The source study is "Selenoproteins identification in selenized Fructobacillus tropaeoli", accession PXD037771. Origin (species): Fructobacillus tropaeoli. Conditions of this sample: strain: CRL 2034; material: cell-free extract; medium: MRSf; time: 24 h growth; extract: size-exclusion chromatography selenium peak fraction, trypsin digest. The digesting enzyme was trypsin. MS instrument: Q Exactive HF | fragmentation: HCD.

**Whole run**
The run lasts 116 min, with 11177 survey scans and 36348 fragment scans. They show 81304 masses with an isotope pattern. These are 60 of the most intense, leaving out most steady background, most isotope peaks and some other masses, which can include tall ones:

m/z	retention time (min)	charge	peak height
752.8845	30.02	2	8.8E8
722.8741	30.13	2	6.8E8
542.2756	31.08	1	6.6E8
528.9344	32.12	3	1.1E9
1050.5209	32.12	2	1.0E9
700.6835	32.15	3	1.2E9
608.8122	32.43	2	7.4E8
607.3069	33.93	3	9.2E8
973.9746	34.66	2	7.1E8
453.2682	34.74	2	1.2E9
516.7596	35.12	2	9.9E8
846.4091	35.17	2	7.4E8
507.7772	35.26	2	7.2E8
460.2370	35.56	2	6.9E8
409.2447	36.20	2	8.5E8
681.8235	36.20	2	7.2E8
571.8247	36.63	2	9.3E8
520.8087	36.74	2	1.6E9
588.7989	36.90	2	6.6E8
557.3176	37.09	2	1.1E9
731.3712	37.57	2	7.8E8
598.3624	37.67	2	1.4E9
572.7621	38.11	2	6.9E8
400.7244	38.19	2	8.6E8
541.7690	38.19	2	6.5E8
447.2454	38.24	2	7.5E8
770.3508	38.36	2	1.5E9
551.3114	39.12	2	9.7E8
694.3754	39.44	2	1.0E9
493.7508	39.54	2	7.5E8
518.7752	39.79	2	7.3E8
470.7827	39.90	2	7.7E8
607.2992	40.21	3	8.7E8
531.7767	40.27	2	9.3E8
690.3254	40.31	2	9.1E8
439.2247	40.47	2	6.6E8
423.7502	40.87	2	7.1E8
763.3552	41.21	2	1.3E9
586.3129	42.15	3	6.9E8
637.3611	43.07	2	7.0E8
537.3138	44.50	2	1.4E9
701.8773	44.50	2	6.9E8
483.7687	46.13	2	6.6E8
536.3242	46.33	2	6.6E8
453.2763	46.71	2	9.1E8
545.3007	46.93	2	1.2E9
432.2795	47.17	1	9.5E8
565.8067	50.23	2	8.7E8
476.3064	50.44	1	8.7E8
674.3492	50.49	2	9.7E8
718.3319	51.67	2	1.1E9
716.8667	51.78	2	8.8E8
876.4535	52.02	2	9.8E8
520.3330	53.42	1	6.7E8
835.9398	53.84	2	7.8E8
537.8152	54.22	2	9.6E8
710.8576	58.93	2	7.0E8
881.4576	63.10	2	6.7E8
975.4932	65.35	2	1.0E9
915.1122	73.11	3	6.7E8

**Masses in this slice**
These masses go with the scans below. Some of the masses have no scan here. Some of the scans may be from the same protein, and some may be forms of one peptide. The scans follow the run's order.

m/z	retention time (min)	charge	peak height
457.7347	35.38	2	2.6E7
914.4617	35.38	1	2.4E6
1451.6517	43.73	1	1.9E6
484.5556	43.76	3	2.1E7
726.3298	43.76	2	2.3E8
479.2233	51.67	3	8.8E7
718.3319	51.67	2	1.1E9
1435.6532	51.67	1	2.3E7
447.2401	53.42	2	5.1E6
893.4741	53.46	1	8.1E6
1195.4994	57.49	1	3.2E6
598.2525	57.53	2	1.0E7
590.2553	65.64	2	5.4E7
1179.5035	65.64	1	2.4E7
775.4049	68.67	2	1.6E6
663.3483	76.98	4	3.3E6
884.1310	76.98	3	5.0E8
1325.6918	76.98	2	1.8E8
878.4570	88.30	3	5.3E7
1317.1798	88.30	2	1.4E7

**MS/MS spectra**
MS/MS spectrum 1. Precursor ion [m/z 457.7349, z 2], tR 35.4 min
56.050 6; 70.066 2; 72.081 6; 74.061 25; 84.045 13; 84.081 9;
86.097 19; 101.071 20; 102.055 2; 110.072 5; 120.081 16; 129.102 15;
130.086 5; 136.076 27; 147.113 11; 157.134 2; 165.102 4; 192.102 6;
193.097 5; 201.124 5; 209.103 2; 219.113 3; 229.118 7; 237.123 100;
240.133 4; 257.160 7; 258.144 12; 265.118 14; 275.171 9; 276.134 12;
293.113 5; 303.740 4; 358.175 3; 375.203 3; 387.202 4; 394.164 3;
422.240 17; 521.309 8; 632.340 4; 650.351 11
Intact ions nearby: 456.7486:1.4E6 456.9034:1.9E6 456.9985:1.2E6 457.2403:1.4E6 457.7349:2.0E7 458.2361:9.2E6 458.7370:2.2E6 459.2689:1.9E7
Call: TYEVFQK
Certainty: 0.99
Protein: Threonine dehydrogenase or Mannitol dehydrogenase (Mdh) (FTRO_0013510, A0A3F3GZ18)
Annotated peaks: immonium V at 72.08, a1 at 74.06, immonium E-H2O at 84.05, immonium K-NH3 at 84.08, immonium Q at 101.07, immonium E at 102.06, immonium F at 120.08, y1-H2O at 129.10, y1-NH3 at 130.09, immonium Y at 136.08, y1 at 147.11, int. EV-CO at 201.12, int. EV at 229.12, a2 at 237.12, y2-H2O at 257.16, y2-NH3 at 258.14, b2 at 265.12, y2 at 275.17, int. FQ at 276.13, int. YE at 293.11, int. VFQ at 375.20, b3 at 394.16, y3 at 422.24, y4 at 521.31, y5-H2O at 632.34, y5 at 650.35

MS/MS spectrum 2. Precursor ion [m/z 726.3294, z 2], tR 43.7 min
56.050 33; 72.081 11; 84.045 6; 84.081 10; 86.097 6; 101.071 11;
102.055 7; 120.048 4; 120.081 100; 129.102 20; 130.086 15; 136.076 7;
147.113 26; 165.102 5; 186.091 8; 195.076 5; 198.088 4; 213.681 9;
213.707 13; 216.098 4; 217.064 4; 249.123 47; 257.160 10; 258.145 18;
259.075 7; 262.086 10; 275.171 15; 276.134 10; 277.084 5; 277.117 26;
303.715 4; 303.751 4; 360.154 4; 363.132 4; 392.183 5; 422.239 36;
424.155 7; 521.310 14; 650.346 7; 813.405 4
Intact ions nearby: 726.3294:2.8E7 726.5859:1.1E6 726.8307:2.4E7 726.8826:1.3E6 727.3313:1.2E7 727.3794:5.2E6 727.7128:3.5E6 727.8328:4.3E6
Compared with scan 1, the neutral mass is about 537.19 Da heavier. The peaks in common include scan 1's y1, y2, y3, y4 and y5.
Call: FEM[Oxidation]NTYEVFQK
Certainty: 0.99
Protein: Threonine dehydrogenase or Mannitol dehydrogenase (Mdh) (FTRO_0013510, A0A3F3GZ18)
Annotated peaks: immonium V at 72.08, immonium E-H2O at 84.05, immonium K-NH3 at 84.08, immonium Q at 101.07, immonium E at 102.06, immonium F at 120.08, y1-H2O at 129.10, y1-NH3 at 130.09, immonium Y at 136.08, y1 at 147.11, int. NT-H2O at 198.09, int. NT at 216.10, a2 at 249.12, y2-H2O at 257.16, y2-NH3 at 258.15, int. EM[Oxidation]-H2O at 259.08, int. M[Oxidation]N at 262.09, y2 at 275.17, int. FQ at 276.13, int. EM[Oxidation] at 277.08, b2 at 277.12, b3-CH4SO at 360.15, int. M[Oxidation]NT at 363.13, int. YEV at 392.18, y3 at 422.24, b3 at 424.16, y4 at 521.31, y5 at 650.35, y6 at 813.41

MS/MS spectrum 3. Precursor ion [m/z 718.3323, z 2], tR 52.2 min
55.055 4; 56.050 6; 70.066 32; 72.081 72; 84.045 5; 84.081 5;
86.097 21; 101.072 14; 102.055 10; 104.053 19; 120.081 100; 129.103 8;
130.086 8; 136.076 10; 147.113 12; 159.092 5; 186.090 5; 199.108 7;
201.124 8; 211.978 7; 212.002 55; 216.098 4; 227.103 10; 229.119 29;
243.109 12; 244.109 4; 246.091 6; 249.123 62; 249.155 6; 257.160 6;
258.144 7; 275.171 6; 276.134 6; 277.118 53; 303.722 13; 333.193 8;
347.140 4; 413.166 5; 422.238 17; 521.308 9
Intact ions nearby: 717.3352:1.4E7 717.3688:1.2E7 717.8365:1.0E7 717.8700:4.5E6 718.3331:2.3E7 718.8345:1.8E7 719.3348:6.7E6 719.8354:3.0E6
Relative to scan 2, the neutral mass is about 15.99 Da lighter. Recurring here: scan 2's b2, y1, y2, y3 and y4.
Call: FEMNTYEVFQK
Certainty: 0.99
Protein: Threonine dehydrogenase or Mannitol dehydrogenase (Mdh) (FTRO_0013510, A0A3F3GZ18)
Annotated peaks: immonium V at 72.08, immonium E-H2O at 84.05, immonium K-NH3 at 84.08, immonium Q at 101.07, immonium E at 102.06, immonium M at 104.05, immonium F at 120.08, y1-H2O at 129.10, y1-NH3 at 130.09, immonium Y at 136.08, y1 at 147.11, int. EV-CO at 201.12, int. NT at 216.10, int. EV at 229.12, int. MN at 246.09, a2 at 249.12, y2-H2O at 257.16, y2-NH3 at 258.14, y2 at 275.17, int. FQ at 276.13, b2 at 277.12, int. MNT at 347.14, y3 at 422.24, y4 at 521.31

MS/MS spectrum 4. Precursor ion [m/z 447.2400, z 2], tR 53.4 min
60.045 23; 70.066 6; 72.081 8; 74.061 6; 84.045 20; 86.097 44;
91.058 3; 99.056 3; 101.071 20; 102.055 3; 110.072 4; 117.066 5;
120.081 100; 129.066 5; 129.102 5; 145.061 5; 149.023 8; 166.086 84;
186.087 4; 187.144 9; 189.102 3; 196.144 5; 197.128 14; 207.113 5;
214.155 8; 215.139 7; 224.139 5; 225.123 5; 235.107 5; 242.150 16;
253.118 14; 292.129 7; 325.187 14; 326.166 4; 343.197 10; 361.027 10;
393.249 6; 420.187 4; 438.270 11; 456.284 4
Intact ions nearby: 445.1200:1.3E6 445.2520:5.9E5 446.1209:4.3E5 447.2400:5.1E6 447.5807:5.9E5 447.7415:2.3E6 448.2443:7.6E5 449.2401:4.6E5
Call: QLTIQGSF
Certainty: 0.98
Protein: Threonine dehydrogenase or Mannitol dehydrogenase (Mdh) (FTRO_0013510, A0A3F3GZ18)
Annotated peaks: immonium S at 60.05, immonium T at 74.06, immonium Q-NH3 at 84.05, immonium L/I at 86.10, a1 at 101.07, int. GS-CO at 117.07, immonium F at 120.08, int. GS at 145.06, y1 at 166.09, int. QG at 186.09, int. LT-CO at 187.14, int. LT-H2O at 197.13, a2 at 214.16, int. LT at 215.14, b2-H2O at 224.14, b2-NH3 at 225.12, y2-H2O at 235.11, b2 at 242.15, y2 at 253.12, y3-H2O at 292.13, b3-H2O at 325.19, b3 at 343.20, y4-H2O at 420.19, b4-H2O at 438.27, b4 at 456.28

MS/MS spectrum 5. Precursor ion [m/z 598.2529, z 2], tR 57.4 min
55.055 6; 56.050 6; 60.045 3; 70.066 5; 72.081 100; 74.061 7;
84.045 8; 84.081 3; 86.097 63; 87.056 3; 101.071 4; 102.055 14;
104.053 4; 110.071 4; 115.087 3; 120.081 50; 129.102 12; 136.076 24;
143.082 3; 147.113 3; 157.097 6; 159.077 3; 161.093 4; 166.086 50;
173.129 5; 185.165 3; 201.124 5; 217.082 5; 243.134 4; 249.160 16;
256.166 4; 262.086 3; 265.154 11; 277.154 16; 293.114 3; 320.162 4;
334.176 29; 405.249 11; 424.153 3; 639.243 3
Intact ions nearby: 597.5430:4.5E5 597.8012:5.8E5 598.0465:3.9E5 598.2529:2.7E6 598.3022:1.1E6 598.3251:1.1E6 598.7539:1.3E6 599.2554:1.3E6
Against scan 2, this peptide measures about 256.15 Da lighter. Recurring here: that scan's b3. Shifted by that mass: that scan's y3 to 166.09 (y1 here), y4 to 265.15 (y2 here).
Call: FEM[Oxidation]NTYEVF
Certainty: 0.98
Protein: Threonine dehydrogenase or Mannitol dehydrogenase (Mdh) (FTRO_0013510, A0A3F3GZ18)
Annotated peaks: immonium V at 72.08, immonium T at 74.06, immonium E-H2O at 84.05, immonium N at 87.06, immonium E at 102.06, immonium M at 104.05, immonium F at 120.08, immonium Y at 136.08, y1 at 166.09, int. M[Oxidation]N at 262.09, y2 at 265.15, int. YE at 293.11, b3 at 424.15, b5 at 639.24

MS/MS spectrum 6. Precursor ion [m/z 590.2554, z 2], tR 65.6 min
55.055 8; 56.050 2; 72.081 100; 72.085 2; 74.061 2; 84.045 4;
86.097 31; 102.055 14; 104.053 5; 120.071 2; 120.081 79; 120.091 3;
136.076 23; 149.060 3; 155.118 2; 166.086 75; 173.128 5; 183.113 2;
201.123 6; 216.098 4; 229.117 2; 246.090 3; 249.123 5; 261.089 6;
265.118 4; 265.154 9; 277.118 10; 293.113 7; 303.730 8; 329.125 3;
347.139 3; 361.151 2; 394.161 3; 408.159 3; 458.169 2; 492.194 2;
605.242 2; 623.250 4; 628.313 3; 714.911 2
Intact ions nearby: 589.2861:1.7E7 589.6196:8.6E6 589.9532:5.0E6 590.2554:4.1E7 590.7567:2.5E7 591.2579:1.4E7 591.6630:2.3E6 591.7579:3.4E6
Compared with scan 5, the neutral mass is about 15.99 Da lighter. The peaks in common include scan 5's y1 and y2. Moved by the same mass: scan 5's b3 to 408.16, b5 to 623.25.
Call: FEMNTYEVF
Certainty: 0.98
Protein: Threonine dehydrogenase or Mannitol dehydrogenase (Mdh) (FTRO_0013510, A0A3F3GZ18)
Annotated peaks: immonium V at 72.08, immonium T at 74.06, immonium E-H2O at 84.05, immonium E at 102.06, immonium M at 104.05, immonium F at 120.08, immonium Y at 136.08, y1 at 166.09, int. EV-CO at 201.12, int. NT at 216.10, int. EV at 229.12, int. MN at 246.09, a2 at 249.12, int. EM at 261.09, int. TY at 265.12, y2 at 265.15, b2 at 277.12, int. YE at 293.11, int. MNT at 347.14, int. TYE at 394.16, b3 at 408.16, b5-H2O at 605.24, b5 at 623.25

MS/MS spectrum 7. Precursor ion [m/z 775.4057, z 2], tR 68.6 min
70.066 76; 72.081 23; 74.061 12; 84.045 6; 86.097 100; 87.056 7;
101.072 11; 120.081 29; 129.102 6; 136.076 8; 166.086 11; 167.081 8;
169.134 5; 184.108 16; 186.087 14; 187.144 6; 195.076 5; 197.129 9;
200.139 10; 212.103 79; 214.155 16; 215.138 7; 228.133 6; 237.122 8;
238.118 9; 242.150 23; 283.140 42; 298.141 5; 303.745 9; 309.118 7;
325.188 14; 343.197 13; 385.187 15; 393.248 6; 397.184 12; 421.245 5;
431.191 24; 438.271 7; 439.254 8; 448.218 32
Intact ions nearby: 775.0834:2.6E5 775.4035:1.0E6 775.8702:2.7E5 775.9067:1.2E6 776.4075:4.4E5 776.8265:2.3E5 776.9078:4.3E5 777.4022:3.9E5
Against scan 4, this peptide measures about 656.33 Da heavier. The peaks in common include that scan's b2, b3 and y1.
Call: QLTIQGSFINPNAF
Certainty: 0.70
Protein: Threonine dehydrogenase or Mannitol dehydrogenase (Mdh) (FTRO_0013510, A0A3F3GZ18), if the peptide is right
Annotated peaks: immonium P at 70.07, immonium T at 74.06, immonium Q-NH3 at 84.05, immonium L/I at 86.10, immonium N at 87.06, a1 at 101.07, immonium F at 120.08, y1 at 166.09, int. NP-CO at 184.11, int. QG at 186.09, int. LT-CO at 187.14, int. LT-H2O at 197.13, int. IN-CO at 200.14, int. NP at 212.10, a2 at 214.16, int. LT at 215.14, int. IN at 228.13, y2 at 237.12, b2 at 242.15, int. PNA at 283.14, b3-H2O at 325.19, b3 at 343.20, int. NPNA at 397.18, y4-NH3 at 431.19, b4-H2O at 438.27, b4-NH3 at 439.25, y4 at 448.22

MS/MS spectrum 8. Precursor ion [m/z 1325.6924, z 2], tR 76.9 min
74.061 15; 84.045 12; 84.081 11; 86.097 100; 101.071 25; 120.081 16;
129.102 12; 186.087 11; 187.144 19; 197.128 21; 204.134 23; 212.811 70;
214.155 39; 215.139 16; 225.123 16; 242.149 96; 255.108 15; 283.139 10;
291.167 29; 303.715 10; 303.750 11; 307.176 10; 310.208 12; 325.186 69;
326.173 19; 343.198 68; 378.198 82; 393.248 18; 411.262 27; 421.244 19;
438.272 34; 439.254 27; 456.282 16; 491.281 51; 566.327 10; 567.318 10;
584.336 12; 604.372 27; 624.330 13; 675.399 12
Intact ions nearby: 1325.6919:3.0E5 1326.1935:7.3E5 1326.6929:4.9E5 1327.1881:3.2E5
Compared with scan 4, this peptide measures about 1756.90 Da heavier. Shared peaks include scan 4's b2, b3 and b4.
Call: QLTIQGSFINPNAFEDSLALLSSGK
Certainty: 0.90
Protein: Threonine dehydrogenase or Mannitol dehydrogenase (Mdh) (FTRO_0013510, A0A3F3GZ18)
Annotated peaks: immonium T at 74.06, immonium E-H2O at 84.05, immonium K-NH3 at 84.08, immonium L/I at 86.10, a1 at 101.07, immonium F at 120.08, y1-H2O at 129.10, int. QG at 186.09, int. LT-CO at 187.14, int. LT-H2O at 197.13, y2 at 204.13, a2 at 214.16, int. LT at 215.14, b2-NH3 at 225.12, b2 at 242.15, int. PNA at 283.14, y3 at 291.17, b3-H2O at 325.19, b3-NH3 at 326.17, b3 at 343.20, y4 at 378.20, b4-H2O at 438.27, b4-NH3 at 439.25, b4 at 456.28, y5 at 491.28, b5-H2O at 566.33, b5-NH3 at 567.32, b5 at 584.34, y6 at 604.37, b6-NH3 at 624.33, y7 at 675.40

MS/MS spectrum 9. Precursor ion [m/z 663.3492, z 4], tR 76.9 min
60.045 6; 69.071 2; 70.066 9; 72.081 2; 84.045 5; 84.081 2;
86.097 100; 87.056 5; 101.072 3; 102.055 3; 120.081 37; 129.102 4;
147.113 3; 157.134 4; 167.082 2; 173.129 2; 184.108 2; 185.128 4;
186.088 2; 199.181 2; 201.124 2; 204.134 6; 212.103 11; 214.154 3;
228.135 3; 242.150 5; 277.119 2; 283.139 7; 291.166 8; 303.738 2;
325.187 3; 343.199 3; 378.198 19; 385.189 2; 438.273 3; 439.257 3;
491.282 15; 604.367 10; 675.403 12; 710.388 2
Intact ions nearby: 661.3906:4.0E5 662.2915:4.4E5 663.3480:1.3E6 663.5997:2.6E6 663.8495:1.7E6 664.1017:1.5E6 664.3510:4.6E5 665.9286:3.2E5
Same neutral mass as scan 8, at another charge and at about the same time. Recurring here: that scan's b2, b3, y2, y3, y4, y5, y6 and y7.
Call: QLTIQGSFINPNAFEDSLALLSSGK
Certainty: 0.90
Protein: Threonine dehydrogenase or Mannitol dehydrogenase (Mdh) (FTRO_0013510, A0A3F3GZ18)
Annotated peaks: immonium S at 60.05, immonium P at 70.07, immonium E-H2O at 84.05, immonium K-NH3 at 84.08, immonium L/I at 86.10, immonium N at 87.06, a1 at 101.07, immonium E at 102.06, immonium F at 120.08, y1-H2O at 129.10, y1 at 147.11, int. LA-CO at 157.13, int. SL-CO at 173.13, int. NP-CO at 184.11, int. LA at 185.13, int. QG at 186.09, int. SL at 201.12, y2 at 204.13, int. NP at 212.10, a2 at 214.15, int. IN at 228.14, b2 at 242.15, int. FE at 277.12, int. PNA at 283.14, y3 at 291.17, b3-H2O at 325.19, b3 at 343.20, y4 at 378.20, b4-H2O at 438.27, b4-NH3 at 439.26, y5 at 491.28, y6 at 604.37, y7 at 675.40, b7-H2O at 710.39

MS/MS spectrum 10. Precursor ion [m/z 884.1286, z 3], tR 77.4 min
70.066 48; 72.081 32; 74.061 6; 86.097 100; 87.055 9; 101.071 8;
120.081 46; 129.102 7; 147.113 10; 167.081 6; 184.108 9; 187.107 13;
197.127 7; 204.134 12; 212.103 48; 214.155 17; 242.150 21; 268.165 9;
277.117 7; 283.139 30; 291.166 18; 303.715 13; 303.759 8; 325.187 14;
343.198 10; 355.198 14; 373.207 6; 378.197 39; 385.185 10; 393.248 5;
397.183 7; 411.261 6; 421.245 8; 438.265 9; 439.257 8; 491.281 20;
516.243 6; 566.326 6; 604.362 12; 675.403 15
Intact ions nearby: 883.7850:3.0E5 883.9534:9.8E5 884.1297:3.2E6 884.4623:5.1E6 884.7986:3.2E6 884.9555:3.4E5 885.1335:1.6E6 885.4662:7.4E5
Same neutral mass as scan 9, in a different charge state and at about the same time. Recurring here: that scan's b3, y1, y2, y3, y4, y5, y6 and y7.
Call: QLTIQGSFINPNAFEDSLALLSSGK
Certainty: 0.90
Protein: Threonine dehydrogenase or Mannitol dehydrogenase (Mdh) (FTRO_0013510, A0A3F3GZ18)
Annotated peaks: immonium P at 70.07, y1^2+ at 74.06, immonium L/I at 86.10, immonium N at 87.06, a1 at 101.07, immonium F at 120.08, y1-H2O at 129.10, y1 at 147.11, int. NP-CO at 184.11, y2-NH3 at 187.11, y2 at 204.13, int. NP at 212.10, a2 at 214.16, b2 at 242.15, int. FE at 277.12, int. PNA at 283.14, y3 at 291.17, b3-H2O at 325.19, b3 at 343.20, y4 at 378.20, int. NPNA at 397.18, y9^2+ at 438.27, b4-NH3 at 439.26, y5 at 491.28, b5-H2O at 566.33, y6 at 604.36, y7 at 675.40

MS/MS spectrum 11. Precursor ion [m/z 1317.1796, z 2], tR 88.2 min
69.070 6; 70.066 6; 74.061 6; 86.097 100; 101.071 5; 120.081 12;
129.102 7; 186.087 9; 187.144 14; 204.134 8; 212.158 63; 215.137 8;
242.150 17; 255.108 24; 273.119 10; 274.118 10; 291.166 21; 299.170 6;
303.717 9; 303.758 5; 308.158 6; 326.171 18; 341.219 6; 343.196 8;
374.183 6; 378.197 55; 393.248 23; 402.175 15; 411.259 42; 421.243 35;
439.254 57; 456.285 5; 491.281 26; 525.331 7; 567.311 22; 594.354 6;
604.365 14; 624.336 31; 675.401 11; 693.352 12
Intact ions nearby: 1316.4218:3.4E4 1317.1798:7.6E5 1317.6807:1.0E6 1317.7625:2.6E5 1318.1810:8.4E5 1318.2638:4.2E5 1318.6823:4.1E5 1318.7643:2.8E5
Relative to scan 10, the neutral mass is about 17.02 Da lighter. Recurring here: that scan's y2, y3, y4, y5, y6 and y7. Moved by the same mass: scan 10's b3 to 326.17.
Call: [Gln->pyro-Glu]-QLTIQGSFINPNAFEDSLALLSSGK
Certainty: 0.90
Protein: Threonine dehydrogenase or Mannitol dehydrogenase (Mdh) (FTRO_0013510, A0A3F3GZ18)
Annotated peaks: immonium P at 70.07, immonium T at 74.06, immonium L/I at 86.10, immonium Q at 101.07, immonium F at 120.08, y1-H2O at 129.10, int. QG at 186.09, int. LT-CO at 187.14, y2 at 204.13, int. LT at 215.14, int. IQ at 242.15, int. QGS-H2O at 255.11, int. QGS at 273.12, y3 at 291.17, int. IQG at 299.17, b3-H2O at 308.16, b3 at 326.17, int. TIQ at 343.20, y4 at 378.20, a4 at 411.26, b4-H2O at 421.24, b4 at 439.25, y5 at 491.28, b5 at 567.31, y6 at 604.37, b6 at 624.34, y7 at 675.40, b7-H2O at 693.35

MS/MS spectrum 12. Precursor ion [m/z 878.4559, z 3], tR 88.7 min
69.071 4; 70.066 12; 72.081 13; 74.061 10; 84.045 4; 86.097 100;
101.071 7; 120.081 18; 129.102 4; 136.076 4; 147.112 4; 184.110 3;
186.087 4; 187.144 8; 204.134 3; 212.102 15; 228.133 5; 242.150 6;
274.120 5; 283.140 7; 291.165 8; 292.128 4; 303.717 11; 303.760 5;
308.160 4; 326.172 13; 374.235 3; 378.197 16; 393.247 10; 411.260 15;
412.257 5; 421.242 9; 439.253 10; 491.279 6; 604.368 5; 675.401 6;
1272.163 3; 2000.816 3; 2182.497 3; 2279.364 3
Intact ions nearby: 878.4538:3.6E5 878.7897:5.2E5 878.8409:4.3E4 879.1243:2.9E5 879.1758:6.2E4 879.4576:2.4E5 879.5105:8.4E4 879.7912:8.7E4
Same neutral mass as scan 11, at another charge. Shared peaks include that scan's b3, b4, y2, y3, y4, y5, y6 and y7.
Call: [Gln->pyro-Glu]-QLTIQGSFINPNAFEDSLALLSSGK
Certainty: 0.90
Protein: Threonine dehydrogenase or Mannitol dehydrogenase (Mdh) (FTRO_0013510, A0A3F3GZ18)
Annotated peaks: immonium P at 70.07, y1^2+ at 74.06, a1 at 84.05, immonium L/I at 86.10, immonium Q at 101.07, immonium F at 120.08, y1-H2O at 129.10, y1 at 147.11, int. QG at 186.09, y2 at 204.13, int. NP at 212.10, int. IN at 228.13, int. IQ at 242.15, int. PNA at 283.14, y3 at 291.17, int. GSF at 292.13, b3-H2O at 308.16, b3 at 326.17, y4 at 378.20, a4 at 411.26, b4-H2O at 421.24, b4 at 439.25, y5 at 491.28, y6 at 604.37, y7 at 675.40

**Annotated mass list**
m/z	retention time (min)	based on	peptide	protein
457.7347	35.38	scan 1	TYEVFQK	Threonine dehydrogenase or Mannitol dehydrogenase (Mdh) (A0A3F3GZ18)
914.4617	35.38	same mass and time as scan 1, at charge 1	TYEVFQK	Threonine dehydrogenase or Mannitol dehydrogenase (Mdh) (A0A3F3GZ18)
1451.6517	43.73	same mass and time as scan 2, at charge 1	FEM[Oxidation]NTYEVFQK	Threonine dehydrogenase or Mannitol dehydrogenase (Mdh) (A0A3F3GZ18)
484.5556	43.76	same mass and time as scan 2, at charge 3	FEM[Oxidation]NTYEVFQK	Threonine dehydrogenase or Mannitol dehydrogenase (Mdh) (A0A3F3GZ18)
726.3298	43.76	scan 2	FEM[Oxidation]NTYEVFQK	Threonine dehydrogenase or Mannitol dehydrogenase (Mdh) (A0A3F3GZ18)
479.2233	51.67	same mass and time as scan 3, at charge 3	FEMNTYEVFQK	Threonine dehydrogenase or Mannitol dehydrogenase (Mdh) (A0A3F3GZ18)
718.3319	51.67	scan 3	FEMNTYEVFQK	Threonine dehydrogenase or Mannitol dehydrogenase (Mdh) (A0A3F3GZ18)
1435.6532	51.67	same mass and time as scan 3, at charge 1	FEMNTYEVFQK	Threonine dehydrogenase or Mannitol dehydrogenase (Mdh) (A0A3F3GZ18)
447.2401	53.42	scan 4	QLTIQGSF	Threonine dehydrogenase or Mannitol dehydrogenase (Mdh) (A0A3F3GZ18)
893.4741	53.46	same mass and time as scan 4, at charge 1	QLTIQGSF	Threonine dehydrogenase or Mannitol dehydrogenase (Mdh) (A0A3F3GZ18)
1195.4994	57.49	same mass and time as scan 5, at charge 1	FEM[Oxidation]NTYEVF	Threonine dehydrogenase or Mannitol dehydrogenase (Mdh) (A0A3F3GZ18)
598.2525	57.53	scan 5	FEM[Oxidation]NTYEVF	Threonine dehydrogenase or Mannitol dehydrogenase (Mdh) (A0A3F3GZ18)
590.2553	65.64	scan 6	FEMNTYEVF	Threonine dehydrogenase or Mannitol dehydrogenase (Mdh) (A0A3F3GZ18)
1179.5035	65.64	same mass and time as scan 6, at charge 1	FEMNTYEVF	Threonine dehydrogenase or Mannitol dehydrogenase (Mdh) (A0A3F3GZ18)
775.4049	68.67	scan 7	QLTIQGSFINPNAF (uncertain)	Threonine dehydrogenase or Mannitol dehydrogenase (Mdh) (A0A3F3GZ18), if the peptide is right
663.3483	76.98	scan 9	QLTIQGSFINPNAFEDSLALLSSGK	Threonine dehydrogenase or Mannitol dehydrogenase (Mdh) (A0A3F3GZ18)
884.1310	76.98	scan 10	QLTIQGSFINPNAFEDSLALLSSGK	Threonine dehydrogenase or Mannitol dehydrogenase (Mdh) (A0A3F3GZ18)
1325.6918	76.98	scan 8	QLTIQGSFINPNAFEDSLALLSSGK	Threonine dehydrogenase or Mannitol dehydrogenase (Mdh) (A0A3F3GZ18)
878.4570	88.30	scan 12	[Gln->pyro-Glu]-QLTIQGSFINPNAFEDSLALLSSGK	Threonine dehydrogenase or Mannitol dehydrogenase (Mdh) (A0A3F3GZ18)
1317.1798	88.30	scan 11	[Gln->pyro-Glu]-QLTIQGSFINPNAFEDSLALLSSGK	Threonine dehydrogenase or Mannitol dehydrogenase (Mdh) (A0A3F3GZ18)

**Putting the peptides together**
- Scans 1, 2, 3, 4, 5, 6, 8, 9, 10, 11 and 12: 5 peptides of Threonine dehydrogenase or Mannitol dehydrogenase (Mdh) (FTRO_0013510, A0A3F3GZ18). These scans cover residues 264-299 of its 338 residues. Scan 7 may belong here too.